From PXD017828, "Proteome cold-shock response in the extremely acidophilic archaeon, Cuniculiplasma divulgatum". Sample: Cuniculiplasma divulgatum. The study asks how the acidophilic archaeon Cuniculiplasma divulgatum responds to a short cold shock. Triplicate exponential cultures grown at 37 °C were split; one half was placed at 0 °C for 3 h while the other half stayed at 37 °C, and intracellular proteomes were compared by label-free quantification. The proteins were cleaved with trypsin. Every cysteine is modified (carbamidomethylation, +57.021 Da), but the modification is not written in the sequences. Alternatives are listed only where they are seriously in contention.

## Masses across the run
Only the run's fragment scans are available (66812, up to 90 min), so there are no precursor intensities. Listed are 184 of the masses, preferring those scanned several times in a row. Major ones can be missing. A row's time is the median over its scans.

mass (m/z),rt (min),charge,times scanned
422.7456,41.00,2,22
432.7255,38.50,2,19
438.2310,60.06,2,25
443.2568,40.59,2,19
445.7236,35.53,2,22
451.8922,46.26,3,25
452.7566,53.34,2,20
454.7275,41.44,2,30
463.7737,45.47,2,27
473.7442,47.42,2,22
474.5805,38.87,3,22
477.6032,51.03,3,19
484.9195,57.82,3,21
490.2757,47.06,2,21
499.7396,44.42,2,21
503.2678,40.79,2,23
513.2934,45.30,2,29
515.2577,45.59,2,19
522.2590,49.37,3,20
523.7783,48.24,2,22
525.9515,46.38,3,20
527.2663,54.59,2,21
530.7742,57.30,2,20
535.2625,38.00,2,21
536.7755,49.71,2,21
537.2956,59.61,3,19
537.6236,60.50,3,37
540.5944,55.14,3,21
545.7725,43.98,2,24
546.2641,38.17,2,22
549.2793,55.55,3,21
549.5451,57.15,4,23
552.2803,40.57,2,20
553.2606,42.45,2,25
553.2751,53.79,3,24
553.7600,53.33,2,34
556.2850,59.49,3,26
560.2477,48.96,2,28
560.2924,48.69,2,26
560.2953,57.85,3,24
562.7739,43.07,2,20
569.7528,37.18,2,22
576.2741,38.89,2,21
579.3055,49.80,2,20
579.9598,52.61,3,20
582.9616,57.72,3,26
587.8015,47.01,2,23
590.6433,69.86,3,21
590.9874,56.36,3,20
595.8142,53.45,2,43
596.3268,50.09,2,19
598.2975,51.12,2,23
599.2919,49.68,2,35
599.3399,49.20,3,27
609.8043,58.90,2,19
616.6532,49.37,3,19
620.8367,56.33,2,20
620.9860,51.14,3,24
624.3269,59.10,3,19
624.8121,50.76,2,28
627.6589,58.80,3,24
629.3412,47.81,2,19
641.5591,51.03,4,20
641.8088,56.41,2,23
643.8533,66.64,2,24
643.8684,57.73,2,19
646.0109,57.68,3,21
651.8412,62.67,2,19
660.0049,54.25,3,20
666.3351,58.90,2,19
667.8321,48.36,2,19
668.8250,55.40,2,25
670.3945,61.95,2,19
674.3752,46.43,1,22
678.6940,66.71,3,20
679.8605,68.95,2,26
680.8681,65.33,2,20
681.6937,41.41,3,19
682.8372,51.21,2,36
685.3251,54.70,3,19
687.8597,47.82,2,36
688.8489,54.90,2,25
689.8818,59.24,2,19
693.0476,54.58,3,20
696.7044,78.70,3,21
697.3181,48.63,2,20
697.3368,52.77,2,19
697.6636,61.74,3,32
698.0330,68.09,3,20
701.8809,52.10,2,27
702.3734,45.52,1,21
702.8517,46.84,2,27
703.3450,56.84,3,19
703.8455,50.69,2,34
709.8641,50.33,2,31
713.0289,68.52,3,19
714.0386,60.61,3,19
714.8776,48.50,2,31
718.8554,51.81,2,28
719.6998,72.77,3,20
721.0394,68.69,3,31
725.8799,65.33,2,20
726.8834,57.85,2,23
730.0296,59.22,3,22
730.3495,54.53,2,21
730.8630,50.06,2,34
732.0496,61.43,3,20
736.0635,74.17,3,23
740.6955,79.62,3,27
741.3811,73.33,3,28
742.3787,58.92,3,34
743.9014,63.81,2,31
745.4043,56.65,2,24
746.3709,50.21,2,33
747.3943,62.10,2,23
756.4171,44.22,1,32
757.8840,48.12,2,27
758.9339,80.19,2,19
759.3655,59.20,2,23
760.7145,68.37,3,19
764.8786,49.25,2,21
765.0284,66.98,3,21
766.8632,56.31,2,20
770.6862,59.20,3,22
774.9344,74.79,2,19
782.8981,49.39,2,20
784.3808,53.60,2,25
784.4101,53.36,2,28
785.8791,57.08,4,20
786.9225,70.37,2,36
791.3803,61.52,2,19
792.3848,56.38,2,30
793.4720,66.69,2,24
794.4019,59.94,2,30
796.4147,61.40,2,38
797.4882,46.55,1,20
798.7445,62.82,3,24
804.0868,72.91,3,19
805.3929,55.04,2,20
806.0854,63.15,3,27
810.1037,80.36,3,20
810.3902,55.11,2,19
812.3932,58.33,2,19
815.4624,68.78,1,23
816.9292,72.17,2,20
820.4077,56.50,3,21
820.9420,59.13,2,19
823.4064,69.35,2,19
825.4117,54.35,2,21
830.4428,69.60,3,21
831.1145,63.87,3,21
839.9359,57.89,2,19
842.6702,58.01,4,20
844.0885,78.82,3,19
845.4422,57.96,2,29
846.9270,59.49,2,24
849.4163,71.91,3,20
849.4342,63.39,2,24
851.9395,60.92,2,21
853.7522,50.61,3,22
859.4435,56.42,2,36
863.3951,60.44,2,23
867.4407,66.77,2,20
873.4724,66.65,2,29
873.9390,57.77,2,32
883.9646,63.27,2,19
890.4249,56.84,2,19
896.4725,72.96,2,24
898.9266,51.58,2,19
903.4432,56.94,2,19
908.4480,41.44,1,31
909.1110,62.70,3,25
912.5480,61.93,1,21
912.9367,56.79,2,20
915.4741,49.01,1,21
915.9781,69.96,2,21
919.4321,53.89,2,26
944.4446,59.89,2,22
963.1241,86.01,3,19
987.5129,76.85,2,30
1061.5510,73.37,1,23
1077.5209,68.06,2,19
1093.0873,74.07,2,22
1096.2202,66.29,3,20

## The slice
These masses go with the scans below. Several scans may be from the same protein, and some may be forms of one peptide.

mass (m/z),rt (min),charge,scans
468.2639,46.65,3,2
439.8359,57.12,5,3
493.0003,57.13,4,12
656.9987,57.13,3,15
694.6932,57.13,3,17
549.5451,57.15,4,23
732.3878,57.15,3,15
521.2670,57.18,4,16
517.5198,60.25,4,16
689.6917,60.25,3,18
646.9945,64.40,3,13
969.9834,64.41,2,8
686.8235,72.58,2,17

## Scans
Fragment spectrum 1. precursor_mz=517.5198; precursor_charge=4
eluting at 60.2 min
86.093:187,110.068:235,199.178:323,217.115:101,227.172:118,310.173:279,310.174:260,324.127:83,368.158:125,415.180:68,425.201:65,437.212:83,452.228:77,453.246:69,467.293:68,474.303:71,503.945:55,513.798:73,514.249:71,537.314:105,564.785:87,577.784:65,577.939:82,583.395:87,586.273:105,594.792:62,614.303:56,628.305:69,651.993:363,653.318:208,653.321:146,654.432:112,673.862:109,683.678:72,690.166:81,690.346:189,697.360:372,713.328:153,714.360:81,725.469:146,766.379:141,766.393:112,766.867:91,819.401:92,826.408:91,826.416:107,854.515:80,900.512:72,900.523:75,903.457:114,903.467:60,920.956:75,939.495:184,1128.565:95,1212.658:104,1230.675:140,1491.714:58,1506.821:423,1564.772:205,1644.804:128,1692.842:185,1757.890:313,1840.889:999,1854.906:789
Leading candidate: LLFEHGEIPQHIIDDYK (0.99)
From: Elongation factor 1-alpha (tuf, A0A1N5VKZ6)
Peak annotations: 199.18 a2, 227.17 b2, 310.17 y2, 324.13 internal EHG, 425.20 y3, 437.21 internal HGEI, 452.23 y7^2+, 564.79 y9^2+, 614.30 y15^3+, 651.99 y16^3+, 653.32 y5, 697.36 b6, 714.36 y12^2+, 766.39 y6, 826.41 b7, 903.46 y7, 920.96 y15^2+, 939.50 b8, 1128.57 y9, 1564.77 y13, 1757.89 b15, 1840.89 y15

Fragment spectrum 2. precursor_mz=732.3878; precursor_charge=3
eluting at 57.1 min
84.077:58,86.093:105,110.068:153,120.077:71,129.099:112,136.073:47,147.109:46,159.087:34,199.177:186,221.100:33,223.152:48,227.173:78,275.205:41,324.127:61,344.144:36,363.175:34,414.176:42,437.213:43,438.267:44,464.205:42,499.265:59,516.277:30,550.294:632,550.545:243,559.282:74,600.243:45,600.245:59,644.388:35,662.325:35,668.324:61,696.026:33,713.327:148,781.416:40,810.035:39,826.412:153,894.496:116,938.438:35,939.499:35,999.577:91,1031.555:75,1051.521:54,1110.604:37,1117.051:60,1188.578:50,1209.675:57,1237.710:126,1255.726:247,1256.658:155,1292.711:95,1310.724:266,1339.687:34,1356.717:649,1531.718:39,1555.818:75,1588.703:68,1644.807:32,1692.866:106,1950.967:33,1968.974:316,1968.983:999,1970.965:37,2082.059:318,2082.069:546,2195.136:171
Relative to scan 1, the neutral mass is about 128.09 Da heavier. Recurring here: that scan's b2, b7 and b8. Shifted by that mass, divided by the ion's charge: that scan's y2 to 438.27 (y3 here), y5 to 781.42 (y6 here), y6 to 894.50 (y7 here), y7 to 1031.56 (y8 here), y7^2+ to 516.28 (y8^2+ here).
Leading candidate: LLFEHGEIPQHIIDDYKK (0.99)
From: Elongation factor 1-alpha (tuf, A0A1N5VKZ6)
Peak annotations: 199.18 a2, 227.17 b2, 275.21 y2, 344.14 internal IDD, 363.18 internal PQH, 414.18 internal FEH, 437.21 internal HGEI, 438.27 y3, 516.28 y8^2+, 668.32 y5, 781.42 y6, 826.41 b7, 894.50 y7, 939.50 b8, 1031.56 y8, 1256.66 y10, 1555.82 y13, 1692.87 y14, 1950.97 y16-18, 1968.98 y16, 2082.07 y17

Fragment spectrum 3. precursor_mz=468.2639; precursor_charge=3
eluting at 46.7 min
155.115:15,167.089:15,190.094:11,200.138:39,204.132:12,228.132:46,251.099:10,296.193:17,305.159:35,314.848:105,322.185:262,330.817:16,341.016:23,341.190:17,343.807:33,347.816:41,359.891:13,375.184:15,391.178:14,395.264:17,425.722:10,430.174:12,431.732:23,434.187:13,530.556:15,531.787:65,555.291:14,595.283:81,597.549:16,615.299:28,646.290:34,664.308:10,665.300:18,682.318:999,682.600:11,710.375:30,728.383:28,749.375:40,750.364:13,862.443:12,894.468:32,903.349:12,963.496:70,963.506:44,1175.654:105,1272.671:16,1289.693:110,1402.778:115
Leading candidate: INLVTIGHVDHGK (0.99)
From: Elongation factor 1-alpha (tuf, A0A1N5VKZ6)
Peak annotations: 200.14 a2, 204.13 y2, 228.13 b2, 341.19 y3, 375.18 y7^2+, 431.73 y8^2+, 531.79 y10^2+, 555.29 y5, 749.38 y7, 862.44 y8, 963.50 y9, 1175.65 y11, 1272.67 y12-17, 1289.69 y12, 1402.78 p

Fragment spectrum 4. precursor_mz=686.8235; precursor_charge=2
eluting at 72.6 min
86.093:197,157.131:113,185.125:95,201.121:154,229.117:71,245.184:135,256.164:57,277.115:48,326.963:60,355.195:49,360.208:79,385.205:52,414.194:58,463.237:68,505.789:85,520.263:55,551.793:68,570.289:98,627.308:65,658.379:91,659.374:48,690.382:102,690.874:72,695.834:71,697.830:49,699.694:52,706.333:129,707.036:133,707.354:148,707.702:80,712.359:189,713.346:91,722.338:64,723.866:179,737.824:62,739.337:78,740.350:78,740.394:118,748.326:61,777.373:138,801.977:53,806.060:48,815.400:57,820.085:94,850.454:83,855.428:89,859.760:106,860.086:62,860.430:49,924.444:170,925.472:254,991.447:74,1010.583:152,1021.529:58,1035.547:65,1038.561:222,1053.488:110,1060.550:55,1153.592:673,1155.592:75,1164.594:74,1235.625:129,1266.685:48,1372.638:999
Leading candidate: ATFEFAWVMDR (0.90)
From: Elongation factor 1-alpha (tuf, A0A1N5VKZ6)
Peak annotations: 520.26 y4, 706.33 y5, 777.37 y6, 924.44 y7, 1053.49 y8, 1372.64 p

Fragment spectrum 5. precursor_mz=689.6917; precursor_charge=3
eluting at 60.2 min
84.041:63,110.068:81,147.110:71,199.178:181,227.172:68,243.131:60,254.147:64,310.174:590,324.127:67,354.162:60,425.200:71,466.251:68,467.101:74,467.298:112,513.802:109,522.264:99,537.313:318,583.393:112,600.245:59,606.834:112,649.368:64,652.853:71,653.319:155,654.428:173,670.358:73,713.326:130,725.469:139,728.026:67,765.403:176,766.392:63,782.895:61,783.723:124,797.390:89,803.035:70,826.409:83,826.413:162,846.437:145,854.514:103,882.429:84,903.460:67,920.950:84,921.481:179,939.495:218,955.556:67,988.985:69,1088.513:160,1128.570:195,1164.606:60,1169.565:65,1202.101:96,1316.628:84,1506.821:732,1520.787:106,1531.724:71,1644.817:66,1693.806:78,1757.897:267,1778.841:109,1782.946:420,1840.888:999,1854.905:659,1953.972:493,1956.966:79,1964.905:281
Same neutral mass as scan 1, in a different charge state and at about the same time. The peaks in common include scan 1's y2, y3, y5, y6, y7, y9, y15 and y15^2+.
Leading candidate: LLFEHGEIPQHIIDDYK (0.99)
From: Elongation factor 1-alpha (tuf, A0A1N5VKZ6)
Peak annotations: 199.18 a2, 227.17 b2, 310.17 y2, 425.20 y3, 653.32 y5, 766.39 y6, 782.90 y13^2+, 826.41 b7, 903.46 y7, 920.95 y15^2+, 921.48 b8-18, 939.50 b8, 1128.57 y9, 1164.61 b10, 1693.81 y14, 1757.90 b15, 1840.89 y15, 1953.97 y16

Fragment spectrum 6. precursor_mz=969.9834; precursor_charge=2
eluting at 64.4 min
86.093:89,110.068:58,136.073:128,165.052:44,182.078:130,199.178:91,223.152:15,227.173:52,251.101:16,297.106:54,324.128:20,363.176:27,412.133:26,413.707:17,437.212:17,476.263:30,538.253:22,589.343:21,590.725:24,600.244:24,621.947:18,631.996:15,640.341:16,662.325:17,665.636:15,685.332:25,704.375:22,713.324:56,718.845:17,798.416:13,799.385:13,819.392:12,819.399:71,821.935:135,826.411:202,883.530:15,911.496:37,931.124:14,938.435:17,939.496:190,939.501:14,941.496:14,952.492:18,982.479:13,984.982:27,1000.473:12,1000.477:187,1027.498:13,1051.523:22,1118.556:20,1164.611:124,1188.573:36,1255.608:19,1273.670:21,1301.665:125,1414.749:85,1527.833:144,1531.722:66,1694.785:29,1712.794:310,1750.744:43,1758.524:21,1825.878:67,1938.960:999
Against scan 1, the neutral mass is about 128.10 Da lighter. The peaks in common include that scan's b2, b7 and b8. Shifted by that mass: that scan's y3 to 297.11 (y2 here), y9 to 1000.47 (y8 here), y15 to 1712.79 (y14 here).
Leading candidate: LLFEHGEIPQHIIDDY (0.99)
From: Elongation factor 1-alpha (tuf, A0A1N5VKZ6)
Peak annotations: 136.07 imm(Y), 199.18 a2, 227.17 b2, 297.11 y2, 324.13 internal EHG, 363.18 internal PQH, 412.13 y3, 437.21 internal HGEI, 476.26 internal IPQH, 589.34 internal PQHII, 640.34 b5, 704.38 internal PQHIID, 718.85 y12^2+, 798.42 a7, 821.94 b14^2+, 826.41 b7, 911.50 a8, 939.50 b8, 1000.47 y8, 1164.61 b10, 1273.67 a11, 1301.67 b11, 1414.75 b12, 1527.83 b13, 1694.79 y14-18, 1712.79 y14, 1825.88 y15, 1938.96 p

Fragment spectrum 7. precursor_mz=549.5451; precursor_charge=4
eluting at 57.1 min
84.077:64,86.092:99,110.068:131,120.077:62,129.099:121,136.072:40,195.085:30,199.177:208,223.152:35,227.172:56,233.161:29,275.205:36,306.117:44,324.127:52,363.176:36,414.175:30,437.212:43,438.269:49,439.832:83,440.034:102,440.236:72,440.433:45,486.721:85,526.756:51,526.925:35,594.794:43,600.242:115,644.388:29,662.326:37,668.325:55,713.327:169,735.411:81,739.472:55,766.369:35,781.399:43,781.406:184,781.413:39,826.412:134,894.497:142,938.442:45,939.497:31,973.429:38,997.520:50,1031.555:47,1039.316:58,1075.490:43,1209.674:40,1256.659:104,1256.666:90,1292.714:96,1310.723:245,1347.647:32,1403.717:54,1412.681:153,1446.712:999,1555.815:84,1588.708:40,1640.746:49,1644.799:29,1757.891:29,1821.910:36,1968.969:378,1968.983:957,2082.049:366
Same neutral mass as scan 2, in a different charge state and at about the same time. The peaks in common include scan 2's y5, y6, y7, y8, y10, y13, y16 and y17.
Leading candidate: LLFEHGEIPQHIIDDYKK (0.99)
From: Elongation factor 1-alpha (tuf, A0A1N5VKZ6)
Peak annotations: 199.18 a2, 227.17 b2, 275.21 y2, 363.18 internal PQH, 414.18 internal FEH, 437.21 internal HGEI, 438.27 y3, 668.33 y5, 781.41 y6, 826.41 b7, 894.50 y7, 939.50 b8, 1031.56 y8, 1256.67 y10, 1555.82 y13, 1757.89 b15, 1821.91 y15, 1968.98 y16, 2082.05 y17

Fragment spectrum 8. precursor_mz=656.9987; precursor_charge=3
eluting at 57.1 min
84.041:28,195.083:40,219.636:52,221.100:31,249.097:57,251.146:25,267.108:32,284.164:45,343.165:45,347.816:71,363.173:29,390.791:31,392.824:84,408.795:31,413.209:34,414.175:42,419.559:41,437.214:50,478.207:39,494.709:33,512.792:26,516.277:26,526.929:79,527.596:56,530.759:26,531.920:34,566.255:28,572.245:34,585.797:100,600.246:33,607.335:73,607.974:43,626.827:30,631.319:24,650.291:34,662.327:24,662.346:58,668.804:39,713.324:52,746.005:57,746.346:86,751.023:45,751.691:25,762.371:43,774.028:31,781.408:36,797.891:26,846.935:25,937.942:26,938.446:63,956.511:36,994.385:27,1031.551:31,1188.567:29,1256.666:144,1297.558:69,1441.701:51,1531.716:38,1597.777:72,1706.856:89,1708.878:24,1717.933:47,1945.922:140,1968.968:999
Against scan 2, the neutral mass is about 226.17 Da lighter. Recurring here: scan 2's y6, y8, y8^2+ and y10. Shifted by that mass: scan 2's b7 to 600.25 (b5 here), b8 to 713.32 (b6 here).
Leading candidate: FEHGEIPQHIIDDYKK (0.80)
From: Elongation factor 1-alpha (tuf, A0A1N5VKZ6), if the peptide is right
Peak annotations: 219.64 y3^2+, 414.18 b3, 516.28 y8^2+, 572.25 a5, 585.80 b10-18^2+, 600.25 b5, 607.97 y15^3+, 713.32 b6, 781.41 y6, 846.94 y14^2+, 938.45 b8, 1031.55 y8, 1188.57 b10, 1256.67 y10, 1531.72 b13, 1968.97 p

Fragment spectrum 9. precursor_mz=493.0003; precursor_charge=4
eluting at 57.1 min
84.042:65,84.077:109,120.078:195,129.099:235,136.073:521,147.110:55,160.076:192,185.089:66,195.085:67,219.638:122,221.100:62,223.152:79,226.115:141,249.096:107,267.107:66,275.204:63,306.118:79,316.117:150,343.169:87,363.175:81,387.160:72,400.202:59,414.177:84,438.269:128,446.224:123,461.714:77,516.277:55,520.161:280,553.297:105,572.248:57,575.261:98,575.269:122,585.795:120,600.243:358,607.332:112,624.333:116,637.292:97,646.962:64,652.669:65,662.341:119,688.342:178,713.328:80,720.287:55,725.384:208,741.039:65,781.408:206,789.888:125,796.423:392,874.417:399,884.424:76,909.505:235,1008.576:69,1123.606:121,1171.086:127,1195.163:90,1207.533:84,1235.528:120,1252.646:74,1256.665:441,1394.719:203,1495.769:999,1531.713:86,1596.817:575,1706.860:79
Relative to scan 2, this peptide measures about 226.17 Da lighter. Recurring here: that scan's y2, y3, y6, y8^2+ and y10. Shifted by that mass: scan 2's b7 to 600.24 (b5 here), b8 to 713.33 (b6 here).
Leading candidate: FEHGEIPQHIIDDYKK (0.99)
From: Elongation factor 1-alpha (tuf, A0A1N5VKZ6)
Peak annotations: 136.07 imm(Y), 219.64 y3^2+, 275.20 y2, 363.18 internal PQH, 414.18 b3, 438.27 y3, 516.28 y8^2+, 553.30 y4, 572.25 a5, 585.80 b10-18^2+, 600.24 b5, 713.33 b6, 781.41 y6, 1256.67 y10, 1531.71 b13

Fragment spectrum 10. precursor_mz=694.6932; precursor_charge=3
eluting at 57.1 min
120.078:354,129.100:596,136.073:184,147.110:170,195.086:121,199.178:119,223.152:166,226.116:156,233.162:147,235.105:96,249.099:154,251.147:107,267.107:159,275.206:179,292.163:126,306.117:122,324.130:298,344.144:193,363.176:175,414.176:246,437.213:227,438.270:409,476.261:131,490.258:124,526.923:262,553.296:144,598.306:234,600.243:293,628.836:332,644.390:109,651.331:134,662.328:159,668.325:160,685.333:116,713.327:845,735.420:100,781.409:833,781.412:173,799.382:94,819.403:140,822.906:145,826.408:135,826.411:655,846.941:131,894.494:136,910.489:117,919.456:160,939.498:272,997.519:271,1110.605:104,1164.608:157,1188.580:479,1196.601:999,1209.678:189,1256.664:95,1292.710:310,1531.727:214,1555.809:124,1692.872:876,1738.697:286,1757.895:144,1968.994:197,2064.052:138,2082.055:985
Against scan 2, the neutral mass is about 113.08 Da lighter. Shared peaks include that scan's y3, y5, y6, y7, y10, y13, y14 and y16. Shifted by that mass: scan 2's b7 to 713.33 (b6 here), b8 to 826.41 (b7 here).
Leading candidate: LFEHGEIPQHIIDDYKK (0.99)
From: Elongation factor 1-alpha (tuf, A0A1N5VKZ6)
Peak annotations: 120.08 imm(F), 147.11 y1, 233.16 a2, 275.21 y2, 306.12 internal EHG-18, 324.13 internal EHG, 344.14 internal IDD, 363.18 internal PQH, 414.18 internal FEH, 437.21 internal HGEI, 438.27 y3, 476.26 internal IPQH, 553.30 y4, 628.84 y10^2+, 651.33 b11^2+, 668.33 y5, 685.33 a6, 713.33 b6, 781.41 y6, 822.91 b14^2+, 826.41 b7, 846.94 y14^2+, 894.49 y7, 1188.58 b10, 1256.66 y10, 1555.81 y13, 1692.87 y14, 1968.99 y16, 2082.06 p

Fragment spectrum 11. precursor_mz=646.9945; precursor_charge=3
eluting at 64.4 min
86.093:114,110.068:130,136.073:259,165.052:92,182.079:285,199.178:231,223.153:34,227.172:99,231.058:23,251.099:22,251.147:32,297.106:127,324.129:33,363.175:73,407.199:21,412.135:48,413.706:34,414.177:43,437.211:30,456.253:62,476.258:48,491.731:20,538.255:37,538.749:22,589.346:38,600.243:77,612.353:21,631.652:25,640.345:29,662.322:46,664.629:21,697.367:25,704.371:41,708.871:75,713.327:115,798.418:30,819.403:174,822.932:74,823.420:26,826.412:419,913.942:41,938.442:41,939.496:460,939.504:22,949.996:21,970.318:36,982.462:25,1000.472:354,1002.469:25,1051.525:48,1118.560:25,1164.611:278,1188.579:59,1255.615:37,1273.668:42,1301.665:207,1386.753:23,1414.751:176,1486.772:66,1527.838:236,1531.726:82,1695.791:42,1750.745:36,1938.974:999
The same neutral mass as scan 6, in a different charge state and at about the same time. Shared peaks include that scan's b8, b10, b11, b12, b13, y2, y3 and y8.
Leading candidate: LLFEHGEIPQHIIDDY (0.99)
From: Elongation factor 1-alpha (tuf, A0A1N5VKZ6)
Peak annotations: 136.07 imm(Y), 182.08 y1, 199.18 a2, 227.17 b2, 297.11 y2, 324.13 internal EHG, 363.18 internal PQH, 412.14 y3, 413.71 b7^2+, 414.18 internal FEH, 437.21 internal HGEI, 476.26 internal IPQH, 491.73 y8-18^2+, 589.35 internal PQHII, 612.35 a5, 640.35 b5, 697.37 b6, 704.37 internal PQHIID, 798.42 a7, 826.41 b7, 939.50 b8, 982.46 y8-18, 1000.47 y8, 1164.61 b10, 1273.67 a11, 1301.67 b11, 1386.75 a12, 1414.75 b12, 1527.84 b13, 1695.79 y14-17

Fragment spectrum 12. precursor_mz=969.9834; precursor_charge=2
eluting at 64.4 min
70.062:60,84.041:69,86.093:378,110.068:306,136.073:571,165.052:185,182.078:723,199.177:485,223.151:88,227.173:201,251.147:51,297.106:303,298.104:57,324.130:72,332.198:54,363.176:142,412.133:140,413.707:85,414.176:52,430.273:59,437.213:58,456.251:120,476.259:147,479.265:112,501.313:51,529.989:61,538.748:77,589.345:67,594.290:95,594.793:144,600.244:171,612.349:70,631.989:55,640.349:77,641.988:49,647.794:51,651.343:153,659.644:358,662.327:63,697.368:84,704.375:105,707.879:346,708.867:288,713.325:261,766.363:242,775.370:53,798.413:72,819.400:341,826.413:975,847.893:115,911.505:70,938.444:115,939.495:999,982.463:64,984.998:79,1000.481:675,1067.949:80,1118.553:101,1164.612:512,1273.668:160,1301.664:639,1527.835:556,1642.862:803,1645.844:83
The same precursor as scan 6 and at about the same time. The peaks in common include that scan's b7, b8, b10, b11, b13, y2, y3 and y8.
Leading candidate: LLFEHGEIPQHIIDDY (0.99)
From: Elongation factor 1-alpha (tuf, A0A1N5VKZ6)
Peak annotations: 136.07 imm(Y), 182.08 y1, 199.18 a2, 227.17 b2, 297.11 y2, 324.13 internal EHG, 363.18 internal PQH, 412.13 y3, 414.18 internal FEH, 437.21 internal HGEI, 479.27 internal HIID, 589.35 internal PQHII, 612.35 a5, 640.35 b5, 651.34 b11^2+, 697.37 b6, 704.38 internal PQHIID, 707.88 b12^2+, 775.37 y6, 798.41 a7, 826.41 b7, 847.89 y14-18^2+, 911.51 a8, 939.50 b8, 982.46 y8-18, 1000.48 y8, 1164.61 b10, 1273.67 a11, 1301.66 b11, 1527.84 b13, 1642.86 b14

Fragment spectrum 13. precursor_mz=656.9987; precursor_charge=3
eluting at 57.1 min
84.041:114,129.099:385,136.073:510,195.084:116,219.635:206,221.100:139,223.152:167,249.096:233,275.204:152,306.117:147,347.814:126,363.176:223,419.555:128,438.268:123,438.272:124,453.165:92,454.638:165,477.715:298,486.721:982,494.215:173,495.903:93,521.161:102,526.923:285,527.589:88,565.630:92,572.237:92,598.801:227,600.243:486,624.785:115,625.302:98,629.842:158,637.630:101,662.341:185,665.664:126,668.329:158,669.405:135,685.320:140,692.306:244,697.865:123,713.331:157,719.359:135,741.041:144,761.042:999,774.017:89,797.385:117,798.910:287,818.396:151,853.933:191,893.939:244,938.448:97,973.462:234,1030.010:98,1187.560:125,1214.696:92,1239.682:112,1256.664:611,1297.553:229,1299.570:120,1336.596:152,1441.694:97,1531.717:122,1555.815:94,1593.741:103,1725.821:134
The same neutral mass as scan 9, at another charge and at about the same time. Recurring here: that scan's b5, b6, b13, y2, y3, y3^2+ and y10.
Leading candidate: FEHGEIPQHIIDDYKK (0.85)
From: Elongation factor 1-alpha (tuf, A0A1N5VKZ6)
Peak annotations: 219.64 y3^2+, 275.20 y2, 438.27 y3, 600.24 b5, 668.33 y5, 713.33 b6, 938.45 b8, 1256.66 y10, 1531.72 b13, 1555.82 y13

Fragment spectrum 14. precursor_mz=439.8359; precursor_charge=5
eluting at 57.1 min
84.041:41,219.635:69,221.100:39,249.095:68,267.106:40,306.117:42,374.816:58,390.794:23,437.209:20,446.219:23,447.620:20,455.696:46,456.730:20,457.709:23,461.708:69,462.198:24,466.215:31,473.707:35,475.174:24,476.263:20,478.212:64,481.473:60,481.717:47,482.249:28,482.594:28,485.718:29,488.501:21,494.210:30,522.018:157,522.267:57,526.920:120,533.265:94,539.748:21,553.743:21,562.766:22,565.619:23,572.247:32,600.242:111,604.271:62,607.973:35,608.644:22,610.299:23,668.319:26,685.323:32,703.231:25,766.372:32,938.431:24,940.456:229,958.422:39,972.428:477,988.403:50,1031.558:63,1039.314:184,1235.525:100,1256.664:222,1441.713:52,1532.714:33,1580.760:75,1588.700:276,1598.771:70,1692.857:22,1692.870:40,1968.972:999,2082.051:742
Same neutral mass as scan 2, in a different charge state and at about the same time. The peaks in common include that scan's y5, y8, y10, y14, y16 and y17.
Leading candidate: LLFEHGEIPQHIIDDYKK (0.90)
From: Elongation factor 1-alpha (tuf, A0A1N5VKZ6)
Peak annotations: 219.64 y3^2+, 437.21 internal HGEI, 476.26 internal IPQH, 607.97 y15^3+, 668.32 y5, 1031.56 y8, 1256.66 y10, 1692.87 y14, 1968.97 y16, 2082.05 y17

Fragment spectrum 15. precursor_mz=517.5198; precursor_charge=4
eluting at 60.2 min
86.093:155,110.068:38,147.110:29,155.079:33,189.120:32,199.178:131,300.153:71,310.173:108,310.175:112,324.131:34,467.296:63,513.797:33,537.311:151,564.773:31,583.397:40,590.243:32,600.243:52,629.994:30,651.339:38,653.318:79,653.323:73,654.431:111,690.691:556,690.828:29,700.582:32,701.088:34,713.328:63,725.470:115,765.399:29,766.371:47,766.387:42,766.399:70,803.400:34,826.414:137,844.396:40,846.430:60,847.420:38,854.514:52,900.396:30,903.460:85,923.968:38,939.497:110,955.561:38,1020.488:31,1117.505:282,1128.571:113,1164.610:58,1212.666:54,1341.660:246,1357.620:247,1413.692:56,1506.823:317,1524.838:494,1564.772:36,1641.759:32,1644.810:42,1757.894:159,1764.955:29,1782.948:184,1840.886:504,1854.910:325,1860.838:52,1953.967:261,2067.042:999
Same precursor as scan 1 and at about the same time. Shared peaks include scan 1's b15, y2, y5, y6, y7, y9, y13 and y15.
Leading candidate: LLFEHGEIPQHIIDDYK (0.99)
From: Elongation factor 1-alpha (tuf, A0A1N5VKZ6)
Peak annotations: 110.07 imm(H), 147.11 y1, 199.18 a2, 310.18 y2, 324.13 internal EHG, 651.34 b11^2+, 653.32 y5, 766.40 y6, 826.41 b7, 847.42 y14^2+, 903.46 y7, 939.50 b8, 1128.57 y9, 1164.61 b10, 1564.77 y13, 1757.89 b15, 1840.89 y15, 1953.97 y16

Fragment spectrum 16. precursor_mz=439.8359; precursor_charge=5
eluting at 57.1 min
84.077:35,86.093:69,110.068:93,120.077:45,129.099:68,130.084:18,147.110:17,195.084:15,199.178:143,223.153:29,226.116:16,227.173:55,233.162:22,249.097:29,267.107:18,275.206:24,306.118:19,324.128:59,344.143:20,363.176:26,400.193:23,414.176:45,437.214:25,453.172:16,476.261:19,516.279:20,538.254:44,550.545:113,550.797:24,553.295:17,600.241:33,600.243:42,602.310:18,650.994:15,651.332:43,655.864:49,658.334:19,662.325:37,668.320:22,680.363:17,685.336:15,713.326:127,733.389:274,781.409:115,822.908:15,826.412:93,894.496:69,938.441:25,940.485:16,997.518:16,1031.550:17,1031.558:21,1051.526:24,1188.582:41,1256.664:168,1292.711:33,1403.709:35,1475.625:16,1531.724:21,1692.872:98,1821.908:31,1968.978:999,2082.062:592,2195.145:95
The same precursor as scan 14 and at about the same time. Recurring here: scan 14's y5, y8, y10, y14, y16 and y17.
Leading candidate: LLFEHGEIPQHIIDDYKK (0.99)
From: Elongation factor 1-alpha (tuf, A0A1N5VKZ6)
Peak annotations: 130.08 y1-17, 147.11 y1, 199.18 a2, 226.12 internal PQ, 227.17 b2, 249.10 internal EH-18, 267.11 internal EH, 275.21 y2, 306.12 internal EHG-18, 324.13 internal EHG, 344.14 internal IDD, 363.18 internal PQH, 414.18 internal FEH, 437.21 internal HGEI, 453.17 internal EHGE, 476.26 internal IPQH, 516.28 y8^2+, 553.30 y4, 651.33 b11^2+, 668.32 y5, 781.41 y6, 826.41 b7, 894.50 y7, 1031.55 y8, 1256.66 y10, 1692.87 y14, 1821.91 y15, 1968.98 y16, 2082.06 y17, 2195.15 p

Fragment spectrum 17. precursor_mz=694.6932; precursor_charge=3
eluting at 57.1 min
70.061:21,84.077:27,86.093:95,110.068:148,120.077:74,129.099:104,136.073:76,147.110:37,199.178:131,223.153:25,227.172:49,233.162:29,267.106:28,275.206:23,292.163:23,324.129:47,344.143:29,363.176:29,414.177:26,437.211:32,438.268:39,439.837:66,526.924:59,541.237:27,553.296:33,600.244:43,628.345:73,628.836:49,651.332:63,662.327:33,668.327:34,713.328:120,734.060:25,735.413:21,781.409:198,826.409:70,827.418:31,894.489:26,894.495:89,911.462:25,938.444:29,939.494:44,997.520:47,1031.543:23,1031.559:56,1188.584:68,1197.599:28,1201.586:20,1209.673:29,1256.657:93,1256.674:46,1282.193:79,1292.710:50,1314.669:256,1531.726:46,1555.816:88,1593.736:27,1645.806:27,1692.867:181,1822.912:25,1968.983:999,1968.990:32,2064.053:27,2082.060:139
The same precursor as scan 10 and at about the same time. The peaks in common include scan 10's y5, y6, y7, y10, y10^2+, y13, y14 and y16.
Leading candidate: LFEHGEIPQHIIDDYKK (0.99)
From: Elongation factor 1-alpha (tuf, A0A1N5VKZ6)
Peak annotations: 136.07 imm(Y), 233.16 a2, 275.21 y2, 324.13 internal EHG, 344.14 internal IDD, 363.18 internal PQH, 414.18 internal FEH, 437.21 internal HGEI, 438.27 y3, 553.30 y4, 628.84 y10^2+, 651.33 b11^2+, 668.33 y5, 713.33 b6, 781.41 y6, 826.41 b7, 827.42 b7 13C, 894.50 y7, 911.46 y15^2+, 1031.56 y8, 1188.58 b10, 1256.66 y10, 1555.82 y13, 1692.87 y14, 1968.98 y16, 2082.06 p

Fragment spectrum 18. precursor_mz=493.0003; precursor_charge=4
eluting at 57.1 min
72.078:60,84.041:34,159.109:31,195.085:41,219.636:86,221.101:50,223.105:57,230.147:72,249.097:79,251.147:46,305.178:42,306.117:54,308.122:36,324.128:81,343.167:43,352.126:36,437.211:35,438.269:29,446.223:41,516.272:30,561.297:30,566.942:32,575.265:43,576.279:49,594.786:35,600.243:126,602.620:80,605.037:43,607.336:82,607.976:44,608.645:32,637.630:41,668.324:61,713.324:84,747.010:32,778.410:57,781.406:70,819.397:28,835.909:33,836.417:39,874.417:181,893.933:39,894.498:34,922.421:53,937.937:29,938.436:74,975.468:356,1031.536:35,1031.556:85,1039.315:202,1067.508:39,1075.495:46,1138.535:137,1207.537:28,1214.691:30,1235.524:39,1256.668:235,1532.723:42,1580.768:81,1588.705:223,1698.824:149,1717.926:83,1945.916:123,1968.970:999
Same precursor as scan 9 and at about the same time. Shared peaks include that scan's b5, b6, y3, y3^2+, y6, y8^2+ and y10.
Leading candidate: FEHGEIPQHIIDDYKK (0.99)
From: Elongation factor 1-alpha (tuf, A0A1N5VKZ6)
Peak annotations: 219.64 y3^2+, 306.12 internal EHG-18, 324.13 internal EHG, 437.21 internal HGEI, 438.27 y3, 516.27 y8^2+, 594.79 b10^2+, 600.24 b5, 607.98 y15^3+, 668.32 y5, 713.32 b6, 778.41 y13^2+, 781.41 y6, 894.50 y7, 938.44 b8, 1031.56 y8, 1075.50 b9, 1256.67 y10, 1968.97 p

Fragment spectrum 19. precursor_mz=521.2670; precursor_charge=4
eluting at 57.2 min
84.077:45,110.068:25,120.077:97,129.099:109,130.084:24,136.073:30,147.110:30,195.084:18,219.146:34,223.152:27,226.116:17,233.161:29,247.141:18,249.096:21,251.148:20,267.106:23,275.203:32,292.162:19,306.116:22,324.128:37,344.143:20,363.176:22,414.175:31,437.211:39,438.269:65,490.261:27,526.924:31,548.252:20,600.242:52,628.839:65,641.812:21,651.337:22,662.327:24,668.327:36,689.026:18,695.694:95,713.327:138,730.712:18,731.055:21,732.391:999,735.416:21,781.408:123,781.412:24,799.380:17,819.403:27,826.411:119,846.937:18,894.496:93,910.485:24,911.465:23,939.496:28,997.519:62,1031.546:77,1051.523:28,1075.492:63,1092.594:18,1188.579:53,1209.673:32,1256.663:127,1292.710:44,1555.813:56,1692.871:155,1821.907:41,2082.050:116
The same neutral mass as scan 10, at another charge and at about the same time. The peaks in common include scan 10's y5, y6, y7, y10, y10^2+, y13, y14 and y14^2+.
Leading candidate: LFEHGEIPQHIIDDYKK (0.90)
From: Elongation factor 1-alpha (tuf, A0A1N5VKZ6)
Peak annotations: 130.08 y1-17, 136.07 imm(Y), 147.11 y1, 233.16 a2, 275.20 y2, 324.13 internal EHG, 344.14 internal IDD, 363.18 internal PQH, 414.18 internal FEH, 437.21 internal HGEI, 438.27 y3, 628.84 y10^2+, 651.34 b11^2+, 668.33 y5, 713.33 b6, 781.41 y6, 826.41 b7, 846.94 y14^2+, 894.50 y7, 911.47 y15^2+, 1031.55 y8, 1051.52 b9, 1188.58 b10, 1256.66 y10, 1555.81 y13, 1692.87 y14, 1821.91 y15

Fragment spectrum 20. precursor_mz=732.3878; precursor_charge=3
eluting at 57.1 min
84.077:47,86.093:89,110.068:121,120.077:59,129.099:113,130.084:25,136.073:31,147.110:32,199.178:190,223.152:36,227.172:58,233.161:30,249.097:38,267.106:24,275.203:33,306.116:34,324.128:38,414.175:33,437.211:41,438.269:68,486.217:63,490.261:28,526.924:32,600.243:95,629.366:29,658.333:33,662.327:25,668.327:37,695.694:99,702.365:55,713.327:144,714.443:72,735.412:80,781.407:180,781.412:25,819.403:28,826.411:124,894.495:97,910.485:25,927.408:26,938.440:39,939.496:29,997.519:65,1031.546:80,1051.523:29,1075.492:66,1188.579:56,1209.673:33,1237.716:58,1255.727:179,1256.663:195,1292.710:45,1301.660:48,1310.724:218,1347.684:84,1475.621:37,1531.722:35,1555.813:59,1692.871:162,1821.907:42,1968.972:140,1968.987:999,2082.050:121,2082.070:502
The same precursor as scan 2 and at about the same time. Recurring here: scan 2's y6, y7, y8, y10, y13, y14, y16 and y17.
Leading candidate: LLFEHGEIPQHIIDDYKK (0.99)
From: Elongation factor 1-alpha (tuf, A0A1N5VKZ6)
Peak annotations: 130.08 y1-17, 136.07 imm(Y), 147.11 y1, 199.18 a2, 227.17 b2, 275.20 y2, 324.13 internal EHG, 414.18 internal FEH, 437.21 internal HGEI, 438.27 y3, 668.33 y5, 781.41 y6, 826.41 b7, 894.50 y7, 939.50 b8, 1031.55 y8, 1256.66 y10, 1301.66 b11, 1555.81 y13, 1692.87 y14, 1821.91 y15, 1968.99 y16, 2082.07 y17

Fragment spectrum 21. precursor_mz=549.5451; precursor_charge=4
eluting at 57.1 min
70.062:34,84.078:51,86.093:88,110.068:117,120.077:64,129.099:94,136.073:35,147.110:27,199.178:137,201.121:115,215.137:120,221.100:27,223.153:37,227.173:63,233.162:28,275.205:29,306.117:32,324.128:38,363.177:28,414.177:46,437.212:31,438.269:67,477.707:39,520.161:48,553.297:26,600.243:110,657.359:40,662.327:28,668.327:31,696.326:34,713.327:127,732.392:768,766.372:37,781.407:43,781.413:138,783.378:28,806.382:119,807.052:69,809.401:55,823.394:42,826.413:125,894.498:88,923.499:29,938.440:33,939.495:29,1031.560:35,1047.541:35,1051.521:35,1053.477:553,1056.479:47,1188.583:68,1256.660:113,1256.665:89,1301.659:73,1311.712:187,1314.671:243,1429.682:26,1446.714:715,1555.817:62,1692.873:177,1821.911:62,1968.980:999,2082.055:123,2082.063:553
Same precursor as scan 7 and at about the same time. The peaks in common include that scan's y6, y7, y8, y10, y13, y15, y16 and y17.
Leading candidate: LLFEHGEIPQHIIDDYKK (0.99)
From: Elongation factor 1-alpha (tuf, A0A1N5VKZ6)
Peak annotations: 136.07 imm(Y), 147.11 y1, 199.18 a2, 227.17 b2, 275.21 y2, 306.12 internal EHG-18, 324.13 internal EHG, 363.18 internal PQH, 414.18 internal FEH, 437.21 internal HGEI, 438.27 y3, 553.30 y4, 668.33 y5, 732.39 p^3+, 781.41 y6, 826.41 b7, 894.50 y7, 939.50 b8, 1031.56 y8, 1256.67 y10, 1301.66 b11, 1555.82 y13, 1692.87 y14, 1821.91 y15, 1968.98 y16, 2082.06 y17

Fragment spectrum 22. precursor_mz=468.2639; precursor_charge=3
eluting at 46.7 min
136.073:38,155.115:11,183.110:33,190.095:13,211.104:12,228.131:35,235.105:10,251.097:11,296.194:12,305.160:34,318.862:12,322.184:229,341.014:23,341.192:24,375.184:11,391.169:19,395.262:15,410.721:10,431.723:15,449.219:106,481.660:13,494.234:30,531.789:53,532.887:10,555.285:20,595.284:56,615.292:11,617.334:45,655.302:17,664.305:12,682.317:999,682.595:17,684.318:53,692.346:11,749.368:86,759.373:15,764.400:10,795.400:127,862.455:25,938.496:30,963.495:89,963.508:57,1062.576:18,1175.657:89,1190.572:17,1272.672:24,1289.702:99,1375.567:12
Same precursor as scan 3 and at about the same time. Recurring here: that scan's y7, y7^2+, y8, y8^2+, y9, y10^2+, y11 and y12.
Leading candidate: INLVTIGHVDHGK (0.99)
From: Elongation factor 1-alpha (tuf, A0A1N5VKZ6)
Peak annotations: 211.10 b2-17, 228.13 b2, 341.19 y3, 375.18 y7^2+, 431.72 y8^2+, 531.79 y10^2+, 555.29 y5, 692.35 y6, 749.37 y7, 862.46 y8, 963.50 y9, 1062.58 b10, 1175.66 y11, 1272.67 y12-17, 1289.70 y12

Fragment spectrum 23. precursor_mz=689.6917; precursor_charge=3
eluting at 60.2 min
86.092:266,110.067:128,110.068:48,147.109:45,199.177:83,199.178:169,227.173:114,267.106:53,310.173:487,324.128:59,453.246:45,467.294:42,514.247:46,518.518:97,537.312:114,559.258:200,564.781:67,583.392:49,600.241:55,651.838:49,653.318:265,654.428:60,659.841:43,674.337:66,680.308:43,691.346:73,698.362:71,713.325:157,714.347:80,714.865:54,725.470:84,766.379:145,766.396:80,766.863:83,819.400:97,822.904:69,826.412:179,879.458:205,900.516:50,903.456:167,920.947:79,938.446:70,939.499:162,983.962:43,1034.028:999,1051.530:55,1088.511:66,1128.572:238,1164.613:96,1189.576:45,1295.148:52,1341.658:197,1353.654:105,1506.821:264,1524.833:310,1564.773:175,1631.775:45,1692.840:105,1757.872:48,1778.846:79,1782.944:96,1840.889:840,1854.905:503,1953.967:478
The same precursor as scan 5 and at about the same time. The peaks in common include that scan's y2, y5, y6, y7, y9, y15, y15^2+ and y16.
Leading candidate: LLFEHGEIPQHIIDDYK (0.99)
From: Elongation factor 1-alpha (tuf, A0A1N5VKZ6)
Peak annotations: 110.07 imm(H), 199.18 a2, 227.17 b2, 310.17 y2, 324.13 internal EHG, 564.78 y9^2+, 653.32 y5, 766.40 y6, 826.41 b7, 879.46 b15^2+, 903.46 y7, 920.95 y15^2+, 939.50 b8, 1034.03 p^2+, 1128.57 y9, 1164.61 b10, 1353.65 y11-17, 1564.77 y13, 1757.87 b15, 1840.89 y15, 1953.97 y16

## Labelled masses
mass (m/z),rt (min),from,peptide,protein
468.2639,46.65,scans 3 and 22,INLVTIGHVDHGK,tuf
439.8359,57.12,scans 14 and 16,LLFEHGEIPQHIIDDYKK,tuf
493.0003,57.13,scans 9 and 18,FEHGEIPQHIIDDYKK,tuf
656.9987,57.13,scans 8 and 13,FEHGEIPQHIIDDYKK,tuf
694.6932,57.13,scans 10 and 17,LFEHGEIPQHIIDDYKK,tuf
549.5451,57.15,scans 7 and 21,LLFEHGEIPQHIIDDYKK,tuf
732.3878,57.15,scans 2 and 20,LLFEHGEIPQHIIDDYKK,tuf
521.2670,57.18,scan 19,LFEHGEIPQHIIDDYKK,tuf
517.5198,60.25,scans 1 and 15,LLFEHGEIPQHIIDDYK,tuf
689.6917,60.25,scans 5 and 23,LLFEHGEIPQHIIDDYK,tuf
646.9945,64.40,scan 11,LLFEHGEIPQHIIDDY,tuf
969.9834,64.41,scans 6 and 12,LLFEHGEIPQHIIDDY,tuf
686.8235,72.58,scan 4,ATFEFAWVMDR,tuf

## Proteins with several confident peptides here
- Scans 1, 2, 3, 4, 5, 6, 7, 9, 10, 11, 12, 13, 14, 15, 16, 17, 18, 19, 20, 21, 22 and 23: 7 peptides of Elongation factor 1-alpha (tuf, A0A1N5VKZ6). These scans cover residues 8-20, 27-44 and 52-62 of its 424 residues. Scan 8 may belong here too.